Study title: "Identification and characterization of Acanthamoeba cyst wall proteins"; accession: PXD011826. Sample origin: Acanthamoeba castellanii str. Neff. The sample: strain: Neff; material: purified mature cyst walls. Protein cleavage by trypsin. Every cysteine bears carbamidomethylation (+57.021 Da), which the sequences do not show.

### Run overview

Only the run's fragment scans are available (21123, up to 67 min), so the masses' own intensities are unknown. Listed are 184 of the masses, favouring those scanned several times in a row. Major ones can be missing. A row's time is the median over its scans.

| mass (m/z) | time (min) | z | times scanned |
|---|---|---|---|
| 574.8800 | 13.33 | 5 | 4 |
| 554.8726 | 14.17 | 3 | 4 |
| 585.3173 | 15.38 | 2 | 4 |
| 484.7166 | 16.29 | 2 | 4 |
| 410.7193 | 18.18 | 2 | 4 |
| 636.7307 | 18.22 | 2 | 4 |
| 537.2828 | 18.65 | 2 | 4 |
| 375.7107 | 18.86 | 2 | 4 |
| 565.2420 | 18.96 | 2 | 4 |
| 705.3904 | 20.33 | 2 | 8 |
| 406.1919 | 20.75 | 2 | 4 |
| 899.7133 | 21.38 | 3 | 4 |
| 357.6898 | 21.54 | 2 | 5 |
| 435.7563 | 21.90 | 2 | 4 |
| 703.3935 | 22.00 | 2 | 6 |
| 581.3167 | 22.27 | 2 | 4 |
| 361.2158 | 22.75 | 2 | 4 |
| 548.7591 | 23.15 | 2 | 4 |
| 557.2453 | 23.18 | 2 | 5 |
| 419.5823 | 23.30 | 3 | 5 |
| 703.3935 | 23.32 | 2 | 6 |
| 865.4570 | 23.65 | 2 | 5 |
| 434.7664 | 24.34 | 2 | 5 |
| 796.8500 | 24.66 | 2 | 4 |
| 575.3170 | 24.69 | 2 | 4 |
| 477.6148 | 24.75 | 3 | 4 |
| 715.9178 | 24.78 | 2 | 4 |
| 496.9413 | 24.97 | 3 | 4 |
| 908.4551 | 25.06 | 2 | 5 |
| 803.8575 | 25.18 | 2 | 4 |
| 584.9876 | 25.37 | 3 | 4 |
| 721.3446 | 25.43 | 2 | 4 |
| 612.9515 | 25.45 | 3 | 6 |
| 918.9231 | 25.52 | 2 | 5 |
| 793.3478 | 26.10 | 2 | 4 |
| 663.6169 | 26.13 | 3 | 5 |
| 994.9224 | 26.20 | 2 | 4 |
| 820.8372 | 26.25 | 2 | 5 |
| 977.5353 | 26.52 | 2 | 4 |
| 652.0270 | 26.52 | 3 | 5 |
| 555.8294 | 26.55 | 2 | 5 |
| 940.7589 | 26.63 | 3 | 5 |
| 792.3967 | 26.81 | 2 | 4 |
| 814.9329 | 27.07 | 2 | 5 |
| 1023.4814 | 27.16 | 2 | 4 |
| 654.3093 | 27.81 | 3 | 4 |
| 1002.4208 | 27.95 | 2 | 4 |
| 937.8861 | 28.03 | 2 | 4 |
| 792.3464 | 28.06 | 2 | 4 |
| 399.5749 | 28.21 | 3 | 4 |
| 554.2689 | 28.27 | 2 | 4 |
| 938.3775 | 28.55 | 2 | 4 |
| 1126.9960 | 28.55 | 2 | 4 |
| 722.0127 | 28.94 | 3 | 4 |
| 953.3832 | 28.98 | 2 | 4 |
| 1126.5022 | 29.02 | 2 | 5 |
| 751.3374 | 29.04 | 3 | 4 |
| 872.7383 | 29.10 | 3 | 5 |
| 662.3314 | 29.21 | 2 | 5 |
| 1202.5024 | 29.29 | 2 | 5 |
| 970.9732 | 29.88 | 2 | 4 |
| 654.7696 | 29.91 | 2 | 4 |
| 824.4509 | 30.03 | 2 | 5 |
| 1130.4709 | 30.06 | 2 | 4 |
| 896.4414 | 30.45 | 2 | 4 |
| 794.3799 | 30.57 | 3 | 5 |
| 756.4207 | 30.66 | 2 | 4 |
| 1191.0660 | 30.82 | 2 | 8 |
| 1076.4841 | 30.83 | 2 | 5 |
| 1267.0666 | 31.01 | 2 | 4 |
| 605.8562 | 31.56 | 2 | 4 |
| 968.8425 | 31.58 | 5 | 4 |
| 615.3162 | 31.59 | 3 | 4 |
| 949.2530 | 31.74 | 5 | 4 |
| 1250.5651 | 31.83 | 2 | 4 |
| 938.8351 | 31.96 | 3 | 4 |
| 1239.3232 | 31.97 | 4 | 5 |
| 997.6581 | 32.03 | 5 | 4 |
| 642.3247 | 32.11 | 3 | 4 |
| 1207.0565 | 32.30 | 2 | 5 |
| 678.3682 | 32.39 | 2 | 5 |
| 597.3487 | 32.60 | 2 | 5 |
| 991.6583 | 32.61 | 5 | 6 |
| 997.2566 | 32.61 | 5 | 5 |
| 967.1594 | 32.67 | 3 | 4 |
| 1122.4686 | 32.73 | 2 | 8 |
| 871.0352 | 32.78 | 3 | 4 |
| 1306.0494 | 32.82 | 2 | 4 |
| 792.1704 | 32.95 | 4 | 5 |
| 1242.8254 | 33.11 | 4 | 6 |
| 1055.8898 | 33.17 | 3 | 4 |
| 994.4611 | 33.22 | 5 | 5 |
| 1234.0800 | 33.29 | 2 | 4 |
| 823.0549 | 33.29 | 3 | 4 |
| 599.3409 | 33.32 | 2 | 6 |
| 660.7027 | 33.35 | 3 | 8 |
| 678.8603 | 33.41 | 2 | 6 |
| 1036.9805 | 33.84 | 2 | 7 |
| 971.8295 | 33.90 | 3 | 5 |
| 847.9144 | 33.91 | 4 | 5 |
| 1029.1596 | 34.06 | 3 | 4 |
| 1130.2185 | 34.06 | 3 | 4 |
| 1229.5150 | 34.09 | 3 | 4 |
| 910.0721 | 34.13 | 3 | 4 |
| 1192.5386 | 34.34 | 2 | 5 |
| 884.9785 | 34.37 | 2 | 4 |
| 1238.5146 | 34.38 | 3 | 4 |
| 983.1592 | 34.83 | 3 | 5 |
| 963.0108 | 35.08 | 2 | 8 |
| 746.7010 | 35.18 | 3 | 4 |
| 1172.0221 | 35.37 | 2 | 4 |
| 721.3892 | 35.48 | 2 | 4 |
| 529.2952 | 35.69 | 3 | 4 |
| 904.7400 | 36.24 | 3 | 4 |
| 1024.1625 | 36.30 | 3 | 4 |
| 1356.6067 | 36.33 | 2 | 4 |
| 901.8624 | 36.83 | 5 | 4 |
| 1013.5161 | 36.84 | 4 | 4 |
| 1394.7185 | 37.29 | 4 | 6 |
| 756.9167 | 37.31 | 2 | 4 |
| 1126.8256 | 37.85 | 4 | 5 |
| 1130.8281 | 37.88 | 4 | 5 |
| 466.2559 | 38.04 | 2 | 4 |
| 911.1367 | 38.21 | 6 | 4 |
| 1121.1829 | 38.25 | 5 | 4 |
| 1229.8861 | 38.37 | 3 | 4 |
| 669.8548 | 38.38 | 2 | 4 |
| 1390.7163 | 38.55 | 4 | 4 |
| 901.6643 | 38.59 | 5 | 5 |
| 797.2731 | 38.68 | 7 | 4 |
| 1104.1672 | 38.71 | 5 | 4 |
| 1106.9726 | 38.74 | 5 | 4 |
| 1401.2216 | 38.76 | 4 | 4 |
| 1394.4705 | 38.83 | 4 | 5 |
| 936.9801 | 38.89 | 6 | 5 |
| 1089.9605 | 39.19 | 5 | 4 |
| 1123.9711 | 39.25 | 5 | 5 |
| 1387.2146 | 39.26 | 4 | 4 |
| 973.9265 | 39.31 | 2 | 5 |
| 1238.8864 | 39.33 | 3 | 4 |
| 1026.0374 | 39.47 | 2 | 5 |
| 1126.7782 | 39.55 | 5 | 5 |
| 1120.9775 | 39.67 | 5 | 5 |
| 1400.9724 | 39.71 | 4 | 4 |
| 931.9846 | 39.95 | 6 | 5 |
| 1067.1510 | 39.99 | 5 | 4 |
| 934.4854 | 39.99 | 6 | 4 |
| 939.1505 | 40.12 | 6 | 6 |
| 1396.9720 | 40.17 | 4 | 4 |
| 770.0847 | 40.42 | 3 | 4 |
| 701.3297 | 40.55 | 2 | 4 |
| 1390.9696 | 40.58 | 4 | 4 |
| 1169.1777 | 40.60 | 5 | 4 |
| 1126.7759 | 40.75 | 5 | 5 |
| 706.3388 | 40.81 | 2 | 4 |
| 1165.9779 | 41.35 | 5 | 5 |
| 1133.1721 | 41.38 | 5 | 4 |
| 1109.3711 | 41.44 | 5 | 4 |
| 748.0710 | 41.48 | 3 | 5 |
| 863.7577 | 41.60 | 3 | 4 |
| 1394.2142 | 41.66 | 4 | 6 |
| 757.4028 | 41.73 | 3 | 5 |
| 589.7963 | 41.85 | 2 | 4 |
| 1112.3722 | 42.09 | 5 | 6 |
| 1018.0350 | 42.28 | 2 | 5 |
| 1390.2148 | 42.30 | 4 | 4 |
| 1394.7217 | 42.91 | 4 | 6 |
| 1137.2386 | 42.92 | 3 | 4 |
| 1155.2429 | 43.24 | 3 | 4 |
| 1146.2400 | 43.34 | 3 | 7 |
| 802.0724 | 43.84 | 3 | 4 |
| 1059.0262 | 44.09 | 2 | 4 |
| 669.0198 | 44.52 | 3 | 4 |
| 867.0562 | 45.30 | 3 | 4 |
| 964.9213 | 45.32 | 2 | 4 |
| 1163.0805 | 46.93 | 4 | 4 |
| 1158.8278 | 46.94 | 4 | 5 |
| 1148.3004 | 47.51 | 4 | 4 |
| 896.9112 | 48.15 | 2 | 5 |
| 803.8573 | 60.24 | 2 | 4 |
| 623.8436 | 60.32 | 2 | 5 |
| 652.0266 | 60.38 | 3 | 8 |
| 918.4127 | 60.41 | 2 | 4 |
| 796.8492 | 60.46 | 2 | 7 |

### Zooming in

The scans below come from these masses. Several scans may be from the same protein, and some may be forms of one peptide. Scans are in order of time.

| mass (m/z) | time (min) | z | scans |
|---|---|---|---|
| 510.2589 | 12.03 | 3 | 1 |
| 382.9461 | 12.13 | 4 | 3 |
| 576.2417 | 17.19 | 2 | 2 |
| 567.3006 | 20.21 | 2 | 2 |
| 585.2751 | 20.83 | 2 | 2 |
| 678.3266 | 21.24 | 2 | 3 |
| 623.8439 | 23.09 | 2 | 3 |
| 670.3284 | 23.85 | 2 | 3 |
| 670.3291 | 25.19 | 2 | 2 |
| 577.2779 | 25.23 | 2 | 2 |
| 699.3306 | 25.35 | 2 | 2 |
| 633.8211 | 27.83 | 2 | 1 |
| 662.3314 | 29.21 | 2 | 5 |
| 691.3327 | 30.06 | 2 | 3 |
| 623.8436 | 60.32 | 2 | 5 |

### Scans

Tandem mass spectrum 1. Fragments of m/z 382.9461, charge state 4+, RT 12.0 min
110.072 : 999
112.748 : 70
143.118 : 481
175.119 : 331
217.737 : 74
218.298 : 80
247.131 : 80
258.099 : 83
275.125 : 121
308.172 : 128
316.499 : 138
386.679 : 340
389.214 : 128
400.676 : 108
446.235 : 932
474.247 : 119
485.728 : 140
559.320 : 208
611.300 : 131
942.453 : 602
Likeliest peptide: GIHHHHGGHLGVDR, 0.90
Source protein: Hsp20/alpha crystallin superfamily protein (ACA1_209250, L8GZP5)
Interpreted peaks: 110.07: imm. H, 446.24: y(4), 143.12: a(2), 175.12: y(1), 559.32: y(5), 485.73: b(9) 2+, 316.50: y(9) 3+, 611.30: y(11) 2+, 389.21: y(3), 308.17: b(3), 275.13: internal HH, 474.25: y(9) 2+, 247.13: internal HH-CO

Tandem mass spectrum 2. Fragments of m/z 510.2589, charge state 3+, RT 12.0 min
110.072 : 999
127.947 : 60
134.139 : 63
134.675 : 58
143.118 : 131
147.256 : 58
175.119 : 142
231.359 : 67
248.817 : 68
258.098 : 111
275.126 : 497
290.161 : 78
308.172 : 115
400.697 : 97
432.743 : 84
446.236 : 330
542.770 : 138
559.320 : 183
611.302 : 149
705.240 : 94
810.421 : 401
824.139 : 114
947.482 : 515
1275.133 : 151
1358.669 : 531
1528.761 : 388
Same neutral mass as scan 1, in a different charge state and at about the same time. Recurring here: scan 1's b(3), y(1), y(4), y(5) and y(11) 2+.
Likeliest peptide: GIHHHHGGHLGVDR, 0.99
Source protein: Hsp20/alpha crystallin superfamily protein (ACA1_209250, L8GZP5)
Interpreted peaks: 110.07: imm. H, 1358.67: y(12), 947.48: y(9), 275.13: internal HH, 810.42: y(8), 1528.76: p, 446.24: y(4), 559.32: y(5), 611.30: y(11) 2+, 175.12: y(1), 542.77: y(10) 2+, 143.12: a(2), 308.17: b(3), 290.16: b(3)-H2O

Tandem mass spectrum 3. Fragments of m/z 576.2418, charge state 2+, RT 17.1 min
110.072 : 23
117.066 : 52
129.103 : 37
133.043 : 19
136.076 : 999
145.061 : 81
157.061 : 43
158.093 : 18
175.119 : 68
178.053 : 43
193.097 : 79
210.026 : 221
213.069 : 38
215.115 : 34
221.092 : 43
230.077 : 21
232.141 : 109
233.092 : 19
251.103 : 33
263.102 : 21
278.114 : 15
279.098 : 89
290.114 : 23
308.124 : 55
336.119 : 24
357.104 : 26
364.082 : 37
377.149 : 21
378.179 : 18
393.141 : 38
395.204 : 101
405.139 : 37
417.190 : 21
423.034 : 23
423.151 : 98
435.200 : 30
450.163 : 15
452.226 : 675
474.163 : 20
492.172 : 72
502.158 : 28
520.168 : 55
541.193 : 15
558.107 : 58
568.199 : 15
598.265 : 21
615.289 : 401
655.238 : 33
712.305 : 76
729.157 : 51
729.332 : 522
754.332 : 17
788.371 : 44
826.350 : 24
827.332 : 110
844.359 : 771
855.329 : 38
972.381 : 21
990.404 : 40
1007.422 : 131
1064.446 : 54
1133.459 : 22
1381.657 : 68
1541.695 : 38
Likeliest peptide: SGYDNYGYGR, 0.99
Source protein: Hsp20/alpha crystallin superfamily protein (ACA1_209250, L8GZP5)
Interpreted peaks: 136.08: imm. Y, 844.36: y(7), 452.23: y(4), 729.33: y(6), 615.29: y(5), 1007.42: y(8), 827.33: y(7)-NH3, 232.14: y(2), 395.20: y(3), 423.15: b(4), 279.10: internal YD, 145.06: b(2), 193.10: internal GY-CO, 712.31: y(6)-NH3, 175.12: y(1), 308.12: b(3), 520.17: b(5)-NH3, 1064.45: y(9), 117.07: a(2), 221.09: internal GY, 990.40: y(8)-NH3, 393.14: internal YDN, 405.14: b(4)-H2O, 215.12: y(2)-NH3, 251.10: internal YD-CO, 435.20: y(4)-NH3, 826.35: y(7)-H2O, 336.12: internal GYD, 290.11: b(3)-H2O, 230.08: internal DN, 598.27: y(5)-NH3, 158.09: y(1)-NH3, 378.18: y(3)-NH3, 278.11: internal NY, 450.16: internal GYDN

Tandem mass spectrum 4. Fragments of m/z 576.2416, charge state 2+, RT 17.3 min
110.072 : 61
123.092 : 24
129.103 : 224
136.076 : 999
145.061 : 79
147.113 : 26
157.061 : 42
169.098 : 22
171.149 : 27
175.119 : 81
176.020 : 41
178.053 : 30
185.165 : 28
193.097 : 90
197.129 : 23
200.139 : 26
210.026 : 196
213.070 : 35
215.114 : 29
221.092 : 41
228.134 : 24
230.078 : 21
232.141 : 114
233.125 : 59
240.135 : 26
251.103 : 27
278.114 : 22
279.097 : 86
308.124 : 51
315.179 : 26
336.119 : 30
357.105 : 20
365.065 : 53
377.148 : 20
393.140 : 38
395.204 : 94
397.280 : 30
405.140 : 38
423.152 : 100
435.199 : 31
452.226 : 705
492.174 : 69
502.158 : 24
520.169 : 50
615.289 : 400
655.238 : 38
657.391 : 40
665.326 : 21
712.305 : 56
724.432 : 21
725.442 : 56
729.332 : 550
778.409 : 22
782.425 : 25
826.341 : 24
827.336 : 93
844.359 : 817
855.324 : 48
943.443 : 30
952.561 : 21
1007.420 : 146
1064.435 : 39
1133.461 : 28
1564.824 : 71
Same precursor as scan 3 and at about the same time. Shared peaks include scan 3's y(2), y(3), y(4), y(5), y(6), y(7), y(8) and y(9).
Likeliest peptide: SGYDNYGYGR, 0.99
Source protein: Hsp20/alpha crystallin superfamily protein (ACA1_209250, L8GZP5)
Interpreted peaks: 136.08: imm. Y, 844.36: y(7), 452.23: y(4), 729.33: y(6), 615.29: y(5), 1007.42: y(8), 232.14: y(2), 423.15: b(4), 395.20: y(3), 827.34: y(7)-NH3, 193.10: internal GY-CO, 279.10: internal YD, 175.12: y(1), 145.06: b(2), 712.31: y(6)-NH3, 308.12: b(3), 520.17: b(5)-NH3, 221.09: internal GY, 1064.44: y(9), 393.14: internal YDN, 405.14: b(4)-H2O, 435.20: y(4)-NH3, 336.12: internal GYD, 215.11: y(2)-NH3, 251.10: internal YD-CO, 826.34: y(7)-H2O, 278.11: internal NY, 230.08: internal DN

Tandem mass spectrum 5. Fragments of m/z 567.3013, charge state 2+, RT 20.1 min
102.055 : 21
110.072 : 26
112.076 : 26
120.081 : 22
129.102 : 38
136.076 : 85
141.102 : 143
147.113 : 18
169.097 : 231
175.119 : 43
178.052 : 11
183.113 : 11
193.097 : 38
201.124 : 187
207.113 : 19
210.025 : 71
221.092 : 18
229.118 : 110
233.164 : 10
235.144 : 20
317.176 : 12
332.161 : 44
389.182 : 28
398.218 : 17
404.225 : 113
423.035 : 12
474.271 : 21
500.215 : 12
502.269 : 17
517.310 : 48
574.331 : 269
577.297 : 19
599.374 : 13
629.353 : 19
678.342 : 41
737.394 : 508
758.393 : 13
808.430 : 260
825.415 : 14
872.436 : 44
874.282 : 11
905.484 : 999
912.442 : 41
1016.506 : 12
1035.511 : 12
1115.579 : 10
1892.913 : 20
Likeliest peptide: VEPAYGLGATR, 0.99
Source protein: Hsp20/alpha crystallin superfamily protein (ACA1_209250, L8GZP5)
Interpreted peaks: 905.48: y(9), 737.39: y(7), 574.33: y(6), 808.43: y(8), 169.10: internal PA, 201.12: a(2), 141.10: internal PA-CO, 404.23: y(4), 229.12: b(2), 136.08: imm. Y, 517.31: y(5), 332.16: internal PAY, 175.12: y(1), 193.10: internal YG-CO, 389.18: internal PAYG, 102.06: imm. E, 221.09: internal YG, 502.27: internal PAYGL

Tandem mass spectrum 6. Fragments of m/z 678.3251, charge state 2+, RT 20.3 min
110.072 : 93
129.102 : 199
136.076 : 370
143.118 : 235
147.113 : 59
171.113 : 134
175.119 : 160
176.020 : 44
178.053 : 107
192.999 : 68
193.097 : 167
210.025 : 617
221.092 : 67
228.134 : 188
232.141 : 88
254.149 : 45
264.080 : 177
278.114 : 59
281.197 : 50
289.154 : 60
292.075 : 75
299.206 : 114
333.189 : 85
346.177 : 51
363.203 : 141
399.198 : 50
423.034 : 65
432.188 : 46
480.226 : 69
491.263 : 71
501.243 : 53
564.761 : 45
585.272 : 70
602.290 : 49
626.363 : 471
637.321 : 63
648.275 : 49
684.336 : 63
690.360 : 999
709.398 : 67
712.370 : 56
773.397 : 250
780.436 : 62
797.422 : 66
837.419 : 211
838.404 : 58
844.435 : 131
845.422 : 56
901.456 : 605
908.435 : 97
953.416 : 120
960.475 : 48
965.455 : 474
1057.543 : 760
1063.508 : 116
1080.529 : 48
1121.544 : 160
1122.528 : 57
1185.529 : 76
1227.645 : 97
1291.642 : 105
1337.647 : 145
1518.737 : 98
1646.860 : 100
Likeliest peptide: GLGYGAM[+15.9949]PIM[+15.9949]GTR, 0.99
Source protein: Hsp20/alpha crystallin superfamily protein (ACA1_209250, L8GZP5)
Interpreted peaks: 690.36: y(6), 901.46: y(9)-CH4SO, 965.46: y(9), 626.36: y(6)-CH4SO, 136.08: imm. Y, 773.40: y(7)-CH4SO, 143.12: a(2), 228.13: b(3), 1121.54: y(11)-CH4SO, 175.12: y(1), 171.11: b(2), 844.44: y(8)-CH4SO, 908.44: y(8), 333.19: y(3), 1185.53: y(11), 480.23: y(4), 278.11: internal GYG, 501.24: b(6)-H2O, 648.28: b(7)-H2O, 602.29: b(7)-CH4SO, 564.76: y(10) 2+

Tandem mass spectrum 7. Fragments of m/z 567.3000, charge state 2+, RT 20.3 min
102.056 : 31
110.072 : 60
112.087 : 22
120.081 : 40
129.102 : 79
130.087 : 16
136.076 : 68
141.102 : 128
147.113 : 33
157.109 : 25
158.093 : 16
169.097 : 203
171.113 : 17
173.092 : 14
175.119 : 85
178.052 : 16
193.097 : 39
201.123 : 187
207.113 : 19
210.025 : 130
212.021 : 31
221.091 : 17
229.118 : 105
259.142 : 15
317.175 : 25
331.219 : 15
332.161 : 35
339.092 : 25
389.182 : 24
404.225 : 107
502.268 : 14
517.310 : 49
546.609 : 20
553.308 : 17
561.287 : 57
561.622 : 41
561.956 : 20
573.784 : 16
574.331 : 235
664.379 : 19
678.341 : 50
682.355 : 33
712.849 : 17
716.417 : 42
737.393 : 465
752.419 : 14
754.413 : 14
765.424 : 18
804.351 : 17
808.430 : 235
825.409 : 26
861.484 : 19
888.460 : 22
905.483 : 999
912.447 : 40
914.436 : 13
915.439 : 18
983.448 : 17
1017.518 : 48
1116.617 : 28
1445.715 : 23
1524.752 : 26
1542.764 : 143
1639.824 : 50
The same precursor as scan 5 and at about the same time. Shared peaks include that scan's b(2), y(1), y(4), y(5), y(6), y(7), y(8) and y(9).
Likeliest peptide: VEPAYGLGATR, 0.99
Source protein: Hsp20/alpha crystallin superfamily protein (ACA1_209250, L8GZP5)
Interpreted peaks: 905.48: y(9), 737.39: y(7), 574.33: y(6), 808.43: y(8), 169.10: internal PA, 201.12: a(2), 141.10: internal PA-CO, 404.23: y(4), 229.12: b(2), 175.12: y(1), 136.08: imm. Y, 517.31: y(5), 193.10: internal YG-CO, 332.16: internal PAY, 102.06: imm. E, 157.11: y(1)-H2O, 389.18: internal PAYG, 112.09: imm. R-NH3, 888.46: y(9)-NH3, 171.11: internal GL, 221.09: internal YG, 158.09: y(1)-NH3, 259.14: y(2)-NH3, 173.09: internal AT, 502.27: internal PAYGL

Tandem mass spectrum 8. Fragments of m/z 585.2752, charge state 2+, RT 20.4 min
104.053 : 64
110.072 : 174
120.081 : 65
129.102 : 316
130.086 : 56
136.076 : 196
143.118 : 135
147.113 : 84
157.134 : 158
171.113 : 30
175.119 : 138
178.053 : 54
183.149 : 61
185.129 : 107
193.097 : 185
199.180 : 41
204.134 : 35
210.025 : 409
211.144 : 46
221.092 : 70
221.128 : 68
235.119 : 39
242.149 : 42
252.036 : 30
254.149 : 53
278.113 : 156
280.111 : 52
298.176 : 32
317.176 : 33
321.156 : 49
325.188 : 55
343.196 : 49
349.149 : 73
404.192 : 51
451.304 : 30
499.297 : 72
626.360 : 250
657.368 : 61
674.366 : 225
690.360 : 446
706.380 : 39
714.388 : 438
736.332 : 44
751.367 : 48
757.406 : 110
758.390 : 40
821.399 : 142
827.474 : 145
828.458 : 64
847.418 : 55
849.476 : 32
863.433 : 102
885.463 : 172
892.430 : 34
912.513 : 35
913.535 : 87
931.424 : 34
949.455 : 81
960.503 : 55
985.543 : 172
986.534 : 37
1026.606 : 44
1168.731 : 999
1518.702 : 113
Likeliest peptide: GYGAMPIM[+15.9949]GTR, 0.90
Source protein: Hsp20/alpha crystallin superfamily protein (ACA1_209250, L8GZP5)
Interpreted peaks: 690.36: y(6), 626.36: y(6)-CH4SO, 136.08: imm. Y, 193.10: a(2), 885.46: y(9)-CH4SO, 278.11: b(3), 821.40: y(7), 175.12: y(1), 757.41: y(7)-CH4SO, 949.46: y(9), 349.15: b(4), 221.09: b(2), 104.05: imm. M, 321.16: a(4), 892.43: y(8)

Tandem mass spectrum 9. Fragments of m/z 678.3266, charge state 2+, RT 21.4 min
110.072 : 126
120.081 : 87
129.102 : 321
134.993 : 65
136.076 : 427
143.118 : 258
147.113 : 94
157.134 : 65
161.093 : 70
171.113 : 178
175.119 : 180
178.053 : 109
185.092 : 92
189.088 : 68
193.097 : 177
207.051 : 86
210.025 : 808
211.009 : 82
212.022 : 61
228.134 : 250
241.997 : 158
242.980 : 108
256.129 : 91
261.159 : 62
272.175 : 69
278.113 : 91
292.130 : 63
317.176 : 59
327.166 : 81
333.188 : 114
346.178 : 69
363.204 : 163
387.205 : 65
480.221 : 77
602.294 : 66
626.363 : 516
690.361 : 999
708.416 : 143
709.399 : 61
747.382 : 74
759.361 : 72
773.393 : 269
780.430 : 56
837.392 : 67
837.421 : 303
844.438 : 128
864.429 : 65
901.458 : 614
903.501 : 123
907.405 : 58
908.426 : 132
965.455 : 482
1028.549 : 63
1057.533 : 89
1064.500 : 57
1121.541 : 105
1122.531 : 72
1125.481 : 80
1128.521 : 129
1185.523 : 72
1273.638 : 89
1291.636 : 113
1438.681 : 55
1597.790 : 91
Same precursor as scan 6. Recurring here: scan 6's b(3), y(1), y(3), y(4), y(6), y(8), y(9) and y(11).
Likeliest peptide: GLGYGAM[+15.9949]PIM[+15.9949]GTR, 0.99
Source protein: Hsp20/alpha crystallin superfamily protein (ACA1_209250, L8GZP5)
Interpreted peaks: 690.36: y(6), 901.46: y(9)-CH4SO, 626.36: y(6)-CH4SO, 965.46: y(9), 136.08: imm. Y, 773.39: y(7)-CH4SO, 143.12: a(2), 228.13: b(3), 175.12: y(1), 171.11: b(2), 908.43: y(8), 1128.52: y(10), 844.44: y(8)-CH4SO, 333.19: y(3), 1121.54: y(11)-CH4SO, 278.11: internal GYG, 480.22: y(4), 1185.52: y(11), 837.39: y(7), 602.29: b(7)-CH4SO, 292.13: internal YGA

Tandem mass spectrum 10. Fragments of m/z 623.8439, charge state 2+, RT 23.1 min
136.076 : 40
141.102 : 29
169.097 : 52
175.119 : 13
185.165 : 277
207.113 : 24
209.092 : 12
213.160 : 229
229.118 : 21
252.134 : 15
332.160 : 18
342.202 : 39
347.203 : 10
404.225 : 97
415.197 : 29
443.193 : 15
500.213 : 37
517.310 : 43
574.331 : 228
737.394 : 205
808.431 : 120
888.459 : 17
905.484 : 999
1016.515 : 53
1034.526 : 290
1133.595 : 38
Compared with scan 5, the neutral mass is about 113.09 Da heavier. Recurring here: scan 5's y(1), y(4), y(5), y(6), y(7), y(8) and y(9). Moved by the same mass: scan 5's b(2) to 342.20 (b(3) here).
Likeliest peptide: IVEPAYGLGATR, 0.99
Source protein: Hsp20/alpha crystallin superfamily protein (ACA1_209250, L8GZP5)
Interpreted peaks: 905.48: y(9), 1034.53: y(10), 185.17: a(2), 213.16: b(2), 574.33: y(6), 737.39: y(7), 808.43: y(8), 404.23: y(4), 1016.52: y(10)-H2O, 169.10: internal PA, 517.31: y(5), 136.08: imm. Y, 342.20: b(3), 1133.60: y(11), 141.10: internal PA-CO, 229.12: internal VE, 332.16: internal PAY, 888.46: y(9)-NH3, 175.12: y(1), 347.20: y(3)

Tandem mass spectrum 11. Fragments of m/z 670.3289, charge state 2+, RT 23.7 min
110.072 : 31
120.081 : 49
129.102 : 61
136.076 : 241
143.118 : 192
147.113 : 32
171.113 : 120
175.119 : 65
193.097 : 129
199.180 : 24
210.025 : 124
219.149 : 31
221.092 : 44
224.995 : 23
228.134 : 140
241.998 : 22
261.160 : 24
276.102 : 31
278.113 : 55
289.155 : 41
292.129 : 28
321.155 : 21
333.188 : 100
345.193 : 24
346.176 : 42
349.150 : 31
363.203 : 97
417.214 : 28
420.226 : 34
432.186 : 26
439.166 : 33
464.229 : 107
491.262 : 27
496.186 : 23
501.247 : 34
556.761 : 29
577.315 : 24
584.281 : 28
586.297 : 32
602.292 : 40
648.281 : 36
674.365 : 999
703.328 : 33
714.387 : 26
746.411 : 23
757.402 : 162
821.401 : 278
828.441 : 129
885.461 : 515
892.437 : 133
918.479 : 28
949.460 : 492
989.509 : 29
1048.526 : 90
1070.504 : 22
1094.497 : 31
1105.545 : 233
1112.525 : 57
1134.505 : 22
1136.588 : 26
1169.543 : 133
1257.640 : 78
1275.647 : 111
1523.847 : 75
Against scan 6, this peptide measures about 15.99 Da lighter. The peaks in common include that scan's b(2), b(3), y(1) and y(3). Shifted by that mass, divided by the ion's charge: scan 6's y(4) to 464.23, y(6) to 674.37, y(8) to 892.44, y(9) to 949.46, y(10) 2+ to 556.76.
Likeliest peptide: GLGYGAM[+15.9949]PIMGTR, 0.99
Source protein: Hsp20/alpha crystallin superfamily protein (ACA1_209250, L8GZP5)
Interpreted peaks: 674.37: y(6), 885.46: y(9)-CH4SO, 949.46: y(9), 821.40: y(7), 136.08: imm. Y, 1105.55: y(11)-CH4SO, 143.12: a(2), 757.40: y(7)-CH4SO, 228.13: b(3), 1169.54: y(11), 892.44: y(8), 193.10: internal GY-CO, 828.44: y(8)-CH4SO, 171.11: b(2), 464.23: y(4), 333.19: y(3), 1048.53: y(10)-CH4SO, 175.12: y(1), 1112.53: y(10), 278.11: internal GYG, 221.09: internal GY, 602.29: b(7)-CH4SO, 648.28: b(7)-H2O, 501.25: b(6)-H2O, 439.17: internal YGAM[+15.9949], 276.10: internal GAM[+15.9949], 349.15: internal GYGA, 556.76: y(10) 2+, 292.13: internal YGA, 577.32: y(5)

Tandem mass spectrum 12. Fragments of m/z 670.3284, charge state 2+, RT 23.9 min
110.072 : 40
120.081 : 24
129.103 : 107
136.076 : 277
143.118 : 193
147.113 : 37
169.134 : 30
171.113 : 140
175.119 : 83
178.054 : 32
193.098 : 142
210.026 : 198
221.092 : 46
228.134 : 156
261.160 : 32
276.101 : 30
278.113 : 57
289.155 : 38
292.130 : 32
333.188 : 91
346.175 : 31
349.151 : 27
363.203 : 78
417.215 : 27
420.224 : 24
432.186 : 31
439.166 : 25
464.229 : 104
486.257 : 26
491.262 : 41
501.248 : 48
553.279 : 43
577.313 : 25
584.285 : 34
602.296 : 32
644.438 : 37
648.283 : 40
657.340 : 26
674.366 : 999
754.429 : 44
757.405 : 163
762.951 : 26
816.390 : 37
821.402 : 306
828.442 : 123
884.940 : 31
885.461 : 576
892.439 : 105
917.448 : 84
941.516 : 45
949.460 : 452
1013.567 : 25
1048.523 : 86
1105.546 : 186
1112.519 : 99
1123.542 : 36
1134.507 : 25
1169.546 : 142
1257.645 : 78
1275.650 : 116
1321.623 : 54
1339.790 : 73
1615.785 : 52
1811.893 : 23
Same precursor as scan 11 and at about the same time. Shared peaks include that scan's y(4), y(5), y(6), y(7), y(8), y(9), y(10) and y(11).
Likeliest peptide: GLGYGAM[+15.9949]PIMGTR, 0.99
Source protein: Hsp20/alpha crystallin superfamily protein (ACA1_209250, L8GZP5)
Interpreted peaks: 674.37: y(6), 885.46: y(9)-CH4SO, 949.46: y(9), 821.40: y(7), 136.08: imm. Y, 143.12: a(2), 1105.55: y(11)-CH4SO, 757.41: y(7)-CH4SO, 228.13: b(3), 193.10: internal GY-CO, 1169.55: y(11), 171.11: b(2), 828.44: y(8)-CH4SO, 892.44: y(8), 464.23: y(4), 1112.52: y(10), 333.19: y(3), 1048.52: y(10)-CH4SO, 175.12: y(1), 278.11: internal GYG, 501.25: b(6)-H2O, 221.09: internal GY, 648.28: b(7)-H2O, 292.13: internal YGA, 602.30: b(7)-CH4SO, 276.10: internal GAM[+15.9949], 349.15: internal GYGA, 657.34: y(6)-NH3, 577.31: y(5), 439.17: internal YGAM[+15.9949]

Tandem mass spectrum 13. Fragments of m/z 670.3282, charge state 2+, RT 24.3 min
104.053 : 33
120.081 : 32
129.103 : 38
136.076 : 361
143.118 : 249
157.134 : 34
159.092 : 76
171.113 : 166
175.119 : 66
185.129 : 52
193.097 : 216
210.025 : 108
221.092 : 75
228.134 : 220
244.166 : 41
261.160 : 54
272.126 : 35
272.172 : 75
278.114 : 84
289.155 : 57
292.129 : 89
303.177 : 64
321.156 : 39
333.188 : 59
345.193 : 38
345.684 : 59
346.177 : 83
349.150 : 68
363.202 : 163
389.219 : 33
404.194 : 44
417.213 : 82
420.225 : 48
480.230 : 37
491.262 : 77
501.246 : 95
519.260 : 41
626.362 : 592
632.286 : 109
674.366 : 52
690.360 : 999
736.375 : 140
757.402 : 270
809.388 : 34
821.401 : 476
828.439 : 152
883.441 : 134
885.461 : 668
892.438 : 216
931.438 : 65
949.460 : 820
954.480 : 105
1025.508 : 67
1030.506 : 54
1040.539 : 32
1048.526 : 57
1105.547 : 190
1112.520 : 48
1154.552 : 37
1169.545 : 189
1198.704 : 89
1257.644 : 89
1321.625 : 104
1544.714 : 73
Same precursor as scan 12 and at about the same time. A modification may sit on another residue here, which would move the fragments between the two sites. The peaks in common include that scan's b(3), y(1), y(3), y(7), y(8), y(9), y(10) and y(11).
Likeliest peptide: GLGYGAMPIM[+15.9949]GTR, 0.99
Source protein: Hsp20/alpha crystallin superfamily protein (ACA1_209250, L8GZP5)
Interpreted peaks: 690.36: y(6), 949.46: y(9), 885.46: y(9)-CH4SO, 626.36: y(6)-CH4SO, 821.40: y(7), 136.08: imm. Y, 757.40: y(7)-CH4SO, 143.12: a(2), 228.13: b(3), 892.44: y(8), 193.10: internal GY-CO, 1105.55: y(11)-CH4SO, 1169.55: y(11), 171.11: b(2), 828.44: y(8)-CH4SO, 632.29: b(7)-H2O, 501.25: b(6)-H2O, 292.13: internal YGA, 278.11: internal GYG, 491.26: a(6), 221.09: internal GY, 349.15: internal GYGA, 175.12: y(1), 333.19: y(3), 345.68: y(6) 2+, 1048.53: y(10)-CH4SO, 1112.52: y(10), 519.26: b(6), 104.05: imm. M

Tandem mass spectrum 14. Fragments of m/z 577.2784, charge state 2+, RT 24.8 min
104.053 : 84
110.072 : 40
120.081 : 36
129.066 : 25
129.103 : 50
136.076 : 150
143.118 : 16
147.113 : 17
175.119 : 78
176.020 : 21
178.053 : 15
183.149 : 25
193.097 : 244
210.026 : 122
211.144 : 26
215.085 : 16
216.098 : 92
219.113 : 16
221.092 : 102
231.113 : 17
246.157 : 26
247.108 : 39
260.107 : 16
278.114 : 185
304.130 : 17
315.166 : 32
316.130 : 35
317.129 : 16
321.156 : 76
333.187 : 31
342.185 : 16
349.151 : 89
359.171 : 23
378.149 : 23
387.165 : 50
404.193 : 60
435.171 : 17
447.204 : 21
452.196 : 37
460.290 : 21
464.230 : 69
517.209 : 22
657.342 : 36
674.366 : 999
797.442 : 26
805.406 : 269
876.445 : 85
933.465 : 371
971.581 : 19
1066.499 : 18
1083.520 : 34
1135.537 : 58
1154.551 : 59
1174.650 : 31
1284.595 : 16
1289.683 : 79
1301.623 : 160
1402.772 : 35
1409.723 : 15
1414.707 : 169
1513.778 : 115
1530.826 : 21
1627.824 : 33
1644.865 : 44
Likeliest peptide: GYGAMPIMGTR, 0.50; or GYGAMPLMGTR, 0.50
Source protein: Hsp20/alpha crystallin superfamily protein (ACA1_209250, L8GZP5)
Interpreted peaks for the first candidate: 674.37: y(6), 933.47: y(9), 805.41: y(7), 193.10: a(2), 278.11: b(3), 136.08: imm. Y, 221.09: b(2), 349.15: b(4), 876.45: y(8), 104.05: imm. M, 175.12: y(1), 321.16: a(4), 464.23: y(4), 657.34: y(6)-NH3, 333.19: y(3), 211.14: internal PI, 129.07: internal GA, 183.15: internal PI-CO, 447.20: y(4)-NH3, 260.11: internal GAM, 342.19: internal MPI

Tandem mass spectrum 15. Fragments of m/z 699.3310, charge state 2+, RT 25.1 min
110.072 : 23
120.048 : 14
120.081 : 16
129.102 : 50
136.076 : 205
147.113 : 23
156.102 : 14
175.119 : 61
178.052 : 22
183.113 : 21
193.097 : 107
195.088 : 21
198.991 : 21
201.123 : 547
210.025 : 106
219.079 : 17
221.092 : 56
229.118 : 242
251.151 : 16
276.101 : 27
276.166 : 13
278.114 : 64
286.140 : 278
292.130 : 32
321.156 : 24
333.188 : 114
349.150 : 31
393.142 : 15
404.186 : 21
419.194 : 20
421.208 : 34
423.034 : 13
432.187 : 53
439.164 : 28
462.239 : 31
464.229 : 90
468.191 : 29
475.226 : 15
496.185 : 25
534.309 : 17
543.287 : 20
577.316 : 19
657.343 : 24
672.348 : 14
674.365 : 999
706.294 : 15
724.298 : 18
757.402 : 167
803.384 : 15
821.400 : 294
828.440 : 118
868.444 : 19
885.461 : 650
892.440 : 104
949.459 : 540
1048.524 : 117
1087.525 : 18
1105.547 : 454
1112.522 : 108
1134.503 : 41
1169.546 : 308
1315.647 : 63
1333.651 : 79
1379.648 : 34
Likeliest peptide: DIGYGAM[+15.9949]PLMGTR, 0.99
Source protein: Hsp20/alpha crystallin superfamily protein (ACA1_209250, L8GZP5)
Interpreted peaks: 674.37: y(6), 885.46: y(9)-CH4SO, 201.12: a(2), 949.46: y(9), 1105.55: y(11)-CH4SO, 1169.55: y(11), 821.40: y(7), 286.14: b(3), 229.12: b(2), 136.08: imm. Y, 757.40: y(7)-CH4SO, 828.44: y(8)-CH4SO, 1048.52: y(10)-CH4SO, 333.19: y(3), 1112.52: y(10), 193.10: internal GY-CO, 892.44: y(8), 464.23: y(4), 278.11: internal GYG, 175.12: y(1), 221.09: internal GY, 292.13: internal YGA, 349.15: internal GYGA, 439.16: internal YGAM[+15.9949], 276.10: internal GAM[+15.9949], 657.34: y(6)-NH3, 577.32: y(5), 724.30: b(7), 219.08: internal AM[+15.9949], 803.38: y(7)-H2O, 276.17: y(2)

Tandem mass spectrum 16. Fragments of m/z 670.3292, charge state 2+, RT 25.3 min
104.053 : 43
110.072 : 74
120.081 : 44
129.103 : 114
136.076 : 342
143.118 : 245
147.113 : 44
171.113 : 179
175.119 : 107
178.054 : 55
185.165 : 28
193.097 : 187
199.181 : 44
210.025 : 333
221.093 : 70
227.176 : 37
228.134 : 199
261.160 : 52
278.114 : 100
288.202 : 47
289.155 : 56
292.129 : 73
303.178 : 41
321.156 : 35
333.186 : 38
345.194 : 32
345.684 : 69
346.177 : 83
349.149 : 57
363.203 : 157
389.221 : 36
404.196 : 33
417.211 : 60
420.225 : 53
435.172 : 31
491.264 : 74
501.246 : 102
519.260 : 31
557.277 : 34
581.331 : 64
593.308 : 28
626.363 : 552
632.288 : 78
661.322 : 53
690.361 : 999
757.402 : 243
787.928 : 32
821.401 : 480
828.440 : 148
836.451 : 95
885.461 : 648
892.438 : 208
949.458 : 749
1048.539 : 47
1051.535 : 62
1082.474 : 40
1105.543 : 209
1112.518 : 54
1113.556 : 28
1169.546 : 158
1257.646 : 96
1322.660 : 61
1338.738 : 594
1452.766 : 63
The same precursor as scan 11, but 2 min later. A modification may sit on another residue here, which would move the fragments between the two sites. Shared peaks include scan 11's b(3), y(1), y(3), y(7), y(8), y(9), y(10) and y(11).
Likeliest peptide: GLGYGAMPIM[+15.9949]GTR, 0.99
Source protein: Hsp20/alpha crystallin superfamily protein (ACA1_209250, L8GZP5)
Interpreted peaks: 690.36: y(6), 949.46: y(9), 885.46: y(9)-CH4SO, 626.36: y(6)-CH4SO, 821.40: y(7), 136.08: imm. Y, 143.12: a(2), 757.40: y(7)-CH4SO, 1105.54: y(11)-CH4SO, 892.44: y(8), 228.13: b(3), 193.10: internal GY-CO, 171.11: b(2), 1169.55: y(11), 828.44: y(8)-CH4SO, 175.12: y(1), 501.25: b(6)-H2O, 278.11: internal GYG, 632.29: b(7)-H2O, 491.26: a(6), 292.13: internal YGA, 221.09: internal GY, 345.68: y(6) 2+, 349.15: internal GYGA, 1112.52: y(10), 661.32: p-H2O 2+, 104.05: imm. M, 333.19: y(3), 519.26: b(6), 593.31: y(5)

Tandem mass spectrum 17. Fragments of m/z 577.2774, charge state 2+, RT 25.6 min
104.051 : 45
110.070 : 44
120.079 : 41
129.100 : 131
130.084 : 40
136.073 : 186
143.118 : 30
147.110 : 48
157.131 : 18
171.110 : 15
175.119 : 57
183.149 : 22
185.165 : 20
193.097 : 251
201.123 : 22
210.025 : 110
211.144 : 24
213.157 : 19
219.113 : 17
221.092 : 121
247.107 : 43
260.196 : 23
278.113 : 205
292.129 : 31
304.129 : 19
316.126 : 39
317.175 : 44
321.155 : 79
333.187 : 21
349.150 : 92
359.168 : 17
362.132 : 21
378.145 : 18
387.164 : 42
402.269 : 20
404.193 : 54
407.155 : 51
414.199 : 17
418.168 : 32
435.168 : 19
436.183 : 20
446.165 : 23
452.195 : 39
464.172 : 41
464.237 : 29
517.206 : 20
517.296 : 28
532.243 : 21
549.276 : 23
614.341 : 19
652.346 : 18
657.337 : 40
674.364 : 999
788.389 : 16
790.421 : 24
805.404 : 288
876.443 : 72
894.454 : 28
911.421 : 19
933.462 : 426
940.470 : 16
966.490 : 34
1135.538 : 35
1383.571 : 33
Likeliest peptide: GYGAMPIMGTR, 0.50; or GYGAMPLMGTR, 0.50
Source protein: Hsp20/alpha crystallin superfamily protein (ACA1_209250, L8GZP5)
Interpreted peaks for the first candidate: 674.36: y(6), 933.46: y(9), 805.40: y(7), 193.10: a(2), 278.11: b(3), 136.07: imm. Y, 221.09: b(2), 349.15: b(4), 321.16: a(4), 876.44: y(8), 175.12: y(1), 104.05: imm. M, 657.34: y(6)-NH3, 292.13: internal YGA, 211.14: internal PI, 183.15: internal PI-CO, 333.19: y(3)

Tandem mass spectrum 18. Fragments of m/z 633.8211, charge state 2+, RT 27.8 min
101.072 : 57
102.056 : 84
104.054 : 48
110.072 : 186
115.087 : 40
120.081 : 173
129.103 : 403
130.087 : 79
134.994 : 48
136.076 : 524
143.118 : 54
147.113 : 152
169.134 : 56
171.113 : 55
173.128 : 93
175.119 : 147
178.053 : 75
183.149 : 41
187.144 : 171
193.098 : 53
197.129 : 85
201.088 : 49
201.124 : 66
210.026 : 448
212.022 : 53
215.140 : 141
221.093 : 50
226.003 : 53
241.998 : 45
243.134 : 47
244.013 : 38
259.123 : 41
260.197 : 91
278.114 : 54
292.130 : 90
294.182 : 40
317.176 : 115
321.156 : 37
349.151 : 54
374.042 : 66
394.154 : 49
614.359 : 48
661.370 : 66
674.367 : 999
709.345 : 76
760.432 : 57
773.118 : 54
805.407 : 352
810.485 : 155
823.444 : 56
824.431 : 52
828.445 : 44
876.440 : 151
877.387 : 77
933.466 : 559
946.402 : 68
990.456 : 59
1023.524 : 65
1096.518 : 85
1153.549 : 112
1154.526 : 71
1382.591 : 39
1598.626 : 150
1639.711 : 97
Likeliest peptide: LGYGAMPIMGTR, 0.50; or IGYGAMPLMGTR, 0.50
Source protein: Hsp20/alpha crystallin superfamily protein (ACA1_209250, L8GZP5)
Interpreted peaks for the first candidate: 674.37: y(6), 933.47: y(9), 136.08: imm. Y, 805.41: y(7), 876.44: y(8), 175.12: y(1), 1153.55: y(11), 292.13: internal YGA, 171.11: b(2), 278.11: internal GYG, 143.12: a(2), 349.15: internal GYGA, 104.05: imm. M

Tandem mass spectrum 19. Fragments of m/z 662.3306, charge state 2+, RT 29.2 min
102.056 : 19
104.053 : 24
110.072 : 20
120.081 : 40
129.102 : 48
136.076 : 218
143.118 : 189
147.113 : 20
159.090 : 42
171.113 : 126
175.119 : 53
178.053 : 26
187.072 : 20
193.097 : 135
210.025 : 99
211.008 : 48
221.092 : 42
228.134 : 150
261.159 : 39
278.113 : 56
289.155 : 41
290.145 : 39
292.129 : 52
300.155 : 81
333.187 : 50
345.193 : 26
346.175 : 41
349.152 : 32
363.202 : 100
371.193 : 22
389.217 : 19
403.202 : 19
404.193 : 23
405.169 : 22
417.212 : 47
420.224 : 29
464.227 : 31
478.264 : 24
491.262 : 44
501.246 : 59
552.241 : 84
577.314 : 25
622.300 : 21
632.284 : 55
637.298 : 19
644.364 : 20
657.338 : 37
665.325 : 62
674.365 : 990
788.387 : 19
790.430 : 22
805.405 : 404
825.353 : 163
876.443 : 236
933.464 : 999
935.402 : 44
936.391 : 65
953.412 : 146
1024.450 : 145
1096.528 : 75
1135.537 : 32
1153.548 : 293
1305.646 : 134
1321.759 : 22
Against scan 13, the neutral mass is about 16.00 Da lighter. Recurring here: scan 13's b(2), b(3), y(1) and y(3). Moved by the same mass: scan 13's y(6) to 674.37, y(7) to 805.41, y(8) to 876.44, y(9) to 933.46, y(10) to 1096.53.
Likeliest peptide: GLGYGAMPIMGTR, 0.99
Source protein: Hsp20/alpha crystallin superfamily protein (ACA1_209250, L8GZP5)
Interpreted peaks: 933.46: y(9), 674.37: y(6), 805.41: y(7), 1153.55: y(11), 876.44: y(8), 136.08: imm. Y, 143.12: a(2), 228.13: b(3), 193.10: internal GY-CO, 171.11: b(2), 1096.53: y(10), 501.25: b(6)-H2O, 278.11: internal GYG, 632.28: b(7)-H2O, 175.12: y(1), 292.13: internal YGA, 333.19: y(3), 221.09: internal GY, 657.34: y(6)-NH3, 349.15: internal GYGA, 1135.54: y(11)-H2O, 464.23: y(4), 577.31: y(5), 104.05: imm. M, 403.20: y(7) 2+

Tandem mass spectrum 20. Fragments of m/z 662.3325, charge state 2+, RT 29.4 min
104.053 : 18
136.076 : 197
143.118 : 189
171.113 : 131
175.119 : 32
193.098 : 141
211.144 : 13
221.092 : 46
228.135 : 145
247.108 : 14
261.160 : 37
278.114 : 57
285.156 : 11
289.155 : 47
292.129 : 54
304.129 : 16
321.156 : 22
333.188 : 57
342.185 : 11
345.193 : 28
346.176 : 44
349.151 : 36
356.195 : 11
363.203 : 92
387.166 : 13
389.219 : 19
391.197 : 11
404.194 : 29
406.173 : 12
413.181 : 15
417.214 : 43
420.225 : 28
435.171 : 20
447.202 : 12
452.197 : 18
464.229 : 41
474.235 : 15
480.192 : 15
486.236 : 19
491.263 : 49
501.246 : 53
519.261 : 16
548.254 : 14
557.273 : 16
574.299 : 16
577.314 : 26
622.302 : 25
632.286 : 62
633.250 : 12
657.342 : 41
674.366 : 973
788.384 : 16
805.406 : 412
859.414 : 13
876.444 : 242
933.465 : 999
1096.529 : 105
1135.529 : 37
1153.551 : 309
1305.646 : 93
The same precursor as scan 19 and at about the same time. Recurring here: scan 19's y(4), y(5), y(6), y(7), y(8), y(9), y(10) and y(11).
Likeliest peptide: GLGYGAMPIMGTR, 0.99
Source protein: Hsp20/alpha crystallin superfamily protein (ACA1_209250, L8GZP5)
Interpreted peaks: 933.47: y(9), 674.37: y(6), 805.41: y(7), 1153.55: y(11), 876.44: y(8), 136.08: imm. Y, 143.12: a(2), 228.14: b(3), 193.10: internal GY-CO, 171.11: b(2), 1096.53: y(10), 363.20: a(4), 632.29: b(7)-H2O, 333.19: y(3), 278.11: internal GYG, 292.13: internal YGA, 501.25: b(6)-H2O, 491.26: a(6), 221.09: internal GY, 464.23: y(4), 657.34: y(6)-NH3, 349.15: internal GYGA, 175.12: y(1), 577.31: y(5), 104.05: imm. M, 519.26: b(6), 788.38: y(7)-NH3, 211.14: internal PI, 859.41: y(8)-NH3, 447.20: y(4)-NH3, 391.20: b(4), 342.19: internal MPI

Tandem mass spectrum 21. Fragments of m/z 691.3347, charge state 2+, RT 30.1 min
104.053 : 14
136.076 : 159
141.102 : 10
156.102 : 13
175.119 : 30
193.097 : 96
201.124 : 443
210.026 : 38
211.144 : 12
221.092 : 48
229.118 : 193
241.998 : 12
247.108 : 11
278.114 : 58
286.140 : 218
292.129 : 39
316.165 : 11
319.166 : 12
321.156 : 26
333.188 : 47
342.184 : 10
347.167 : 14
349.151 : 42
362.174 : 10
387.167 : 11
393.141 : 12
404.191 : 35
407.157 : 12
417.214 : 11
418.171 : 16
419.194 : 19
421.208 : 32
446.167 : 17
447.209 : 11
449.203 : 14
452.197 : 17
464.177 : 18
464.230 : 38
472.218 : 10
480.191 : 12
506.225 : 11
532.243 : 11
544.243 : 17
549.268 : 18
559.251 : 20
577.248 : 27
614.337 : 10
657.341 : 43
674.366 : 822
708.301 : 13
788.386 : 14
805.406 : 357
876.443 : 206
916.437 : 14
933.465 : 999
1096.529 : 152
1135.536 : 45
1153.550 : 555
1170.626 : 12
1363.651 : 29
Compared with scan 15, this peptide measures about 15.99 Da lighter. Shared peaks include that scan's b(2), b(3), y(1), y(3), y(4) and y(6). Shifted by that mass: that scan's b(7) to 708.30, y(7) to 805.41, y(8) to 876.44, y(9) to 933.47, y(10) to 1096.53.
Likeliest peptide: DIGYGAMPLMGTR, 0.99
Source protein: Hsp20/alpha crystallin superfamily protein (ACA1_209250, L8GZP5)
Interpreted peaks: 933.47: y(9), 674.37: y(6), 1153.55: y(11), 201.12: a(2), 805.41: y(7), 286.14: b(3), 876.44: y(8), 229.12: b(2), 136.08: imm. Y, 1096.53: y(10), 193.10: internal GY-CO, 278.11: internal GYG, 221.09: internal GY, 333.19: y(3), 1135.54: y(11)-H2O, 657.34: y(6)-NH3, 349.15: internal GYGA, 292.13: internal YGA, 464.23: y(4), 421.21: a(4), 175.12: y(1), 559.25: b(6)-H2O, 916.44: y(9)-NH3, 788.39: y(7)-NH3, 104.05: imm. M, 449.20: b(4), 708.30: b(7), 211.14: internal PL, 506.23: b(5), 316.17: y(3)-NH3, 342.18: internal MPL

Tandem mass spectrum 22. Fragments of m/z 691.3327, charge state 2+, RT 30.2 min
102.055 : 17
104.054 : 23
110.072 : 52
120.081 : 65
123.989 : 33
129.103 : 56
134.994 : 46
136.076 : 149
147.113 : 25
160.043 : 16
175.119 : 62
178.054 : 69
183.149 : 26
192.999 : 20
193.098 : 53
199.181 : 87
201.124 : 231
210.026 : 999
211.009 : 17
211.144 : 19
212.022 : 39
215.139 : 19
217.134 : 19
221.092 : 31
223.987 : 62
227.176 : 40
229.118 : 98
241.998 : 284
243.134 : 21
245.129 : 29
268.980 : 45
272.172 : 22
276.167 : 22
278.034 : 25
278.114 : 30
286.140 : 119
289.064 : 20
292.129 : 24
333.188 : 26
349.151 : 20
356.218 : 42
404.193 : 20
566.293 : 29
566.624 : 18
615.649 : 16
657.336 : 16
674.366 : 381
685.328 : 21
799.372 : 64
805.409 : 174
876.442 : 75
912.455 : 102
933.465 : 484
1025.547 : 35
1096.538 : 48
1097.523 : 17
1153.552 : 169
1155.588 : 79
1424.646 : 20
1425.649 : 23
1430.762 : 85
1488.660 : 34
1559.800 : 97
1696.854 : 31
Same precursor as scan 21 and at about the same time. The peaks in common include scan 21's y(1), y(3), y(6), y(7), y(8), y(9), y(10) and y(11).
Likeliest peptide: DIGYGAMPLMGTR, 0.99
Source protein: Hsp20/alpha crystallin superfamily protein (ACA1_209250, L8GZP5)
Interpreted peaks: 933.47: y(9), 674.37: y(6), 201.12: a(2), 805.41: y(7), 1153.55: y(11), 136.08: imm. Y, 286.14: b(3), 229.12: b(2), 876.44: y(8), 175.12: y(1), 193.10: internal GY-CO, 1096.54: y(10), 221.09: internal GY, 278.11: internal GYG, 183.15: internal PL-CO, 333.19: y(3), 292.13: internal YGA, 104.05: imm. M, 276.17: y(2), 349.15: internal GYGA, 211.14: internal PL, 657.34: y(6)-NH3

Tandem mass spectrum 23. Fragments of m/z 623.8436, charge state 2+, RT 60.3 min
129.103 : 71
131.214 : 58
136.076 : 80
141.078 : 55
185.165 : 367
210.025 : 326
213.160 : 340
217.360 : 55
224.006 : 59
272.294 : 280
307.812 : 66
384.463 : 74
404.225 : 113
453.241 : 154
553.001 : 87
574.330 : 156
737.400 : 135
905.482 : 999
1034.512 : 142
Same precursor as scan 10, but 37 min later. Recurring here: that scan's b(2), y(4), y(6), y(7), y(9) and y(10).
Likeliest peptide: IVEPAYGLGATR, 0.90
Source protein: Hsp20/alpha crystallin superfamily protein (ACA1_209250, L8GZP5)
Interpreted peaks: 905.48: y(9), 185.17: a(2), 213.16: b(2), 574.33: y(6), 453.24: y(9) 2+, 1034.51: y(10), 737.40: y(7), 404.23: y(4), 136.08: imm. Y

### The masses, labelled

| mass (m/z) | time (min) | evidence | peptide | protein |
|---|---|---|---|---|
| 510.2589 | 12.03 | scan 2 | GIHHHHGGHLGVDR | Hsp20/alpha crystallin superfamily protein (L8GZP5) |
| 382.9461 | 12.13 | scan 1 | GIHHHHGGHLGVDR | Hsp20/alpha crystallin superfamily protein (L8GZP5) |
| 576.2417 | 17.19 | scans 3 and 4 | SGYDNYGYGR | Hsp20/alpha crystallin superfamily protein (L8GZP5) |
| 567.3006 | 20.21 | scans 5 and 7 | VEPAYGLGATR | Hsp20/alpha crystallin superfamily protein (L8GZP5) |
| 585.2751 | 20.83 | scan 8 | GYGAMPIM[+15.9949]GTR | Hsp20/alpha crystallin superfamily protein (L8GZP5) |
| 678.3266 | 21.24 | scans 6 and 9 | GLGYGAM[+15.9949]PIM[+15.9949]GTR | Hsp20/alpha crystallin superfamily protein (L8GZP5) |
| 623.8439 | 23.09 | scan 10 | IVEPAYGLGATR | Hsp20/alpha crystallin superfamily protein (L8GZP5) |
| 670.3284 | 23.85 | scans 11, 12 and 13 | GLGYGAM[+15.9949]PIMGTR | Hsp20/alpha crystallin superfamily protein (L8GZP5) |
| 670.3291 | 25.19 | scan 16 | GLGYGAMPIM[+15.9949]GTR | Hsp20/alpha crystallin superfamily protein (L8GZP5) |
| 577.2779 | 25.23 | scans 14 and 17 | GYGAMPIMGTR (I or L uncertain) | Hsp20/alpha crystallin superfamily protein (L8GZP5) |
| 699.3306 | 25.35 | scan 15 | DIGYGAM[+15.9949]PLMGTR | Hsp20/alpha crystallin superfamily protein (L8GZP5) |
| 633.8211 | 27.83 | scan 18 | LGYGAMPIMGTR (I or L uncertain) | Hsp20/alpha crystallin superfamily protein (L8GZP5) |
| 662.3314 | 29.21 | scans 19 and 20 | GLGYGAMPIMGTR | Hsp20/alpha crystallin superfamily protein (L8GZP5) |
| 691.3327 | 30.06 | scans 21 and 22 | DIGYGAMPLMGTR | Hsp20/alpha crystallin superfamily protein (L8GZP5) |
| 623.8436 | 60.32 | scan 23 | IVEPAYGLGATR | Hsp20/alpha crystallin superfamily protein (L8GZP5) |

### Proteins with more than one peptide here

- Scans 1, 2, 3, 4, 5, 6, 7, 8, 9, 10, 11, 12, 13, 14, 15, 16, 17, 18, 19, 20, 21, 22 and 23: 8 peptides of Hsp20/alpha crystallin superfamily protein (ACA1_209250, L8GZP5). These scans cover residues 67-128 of its 414 residues.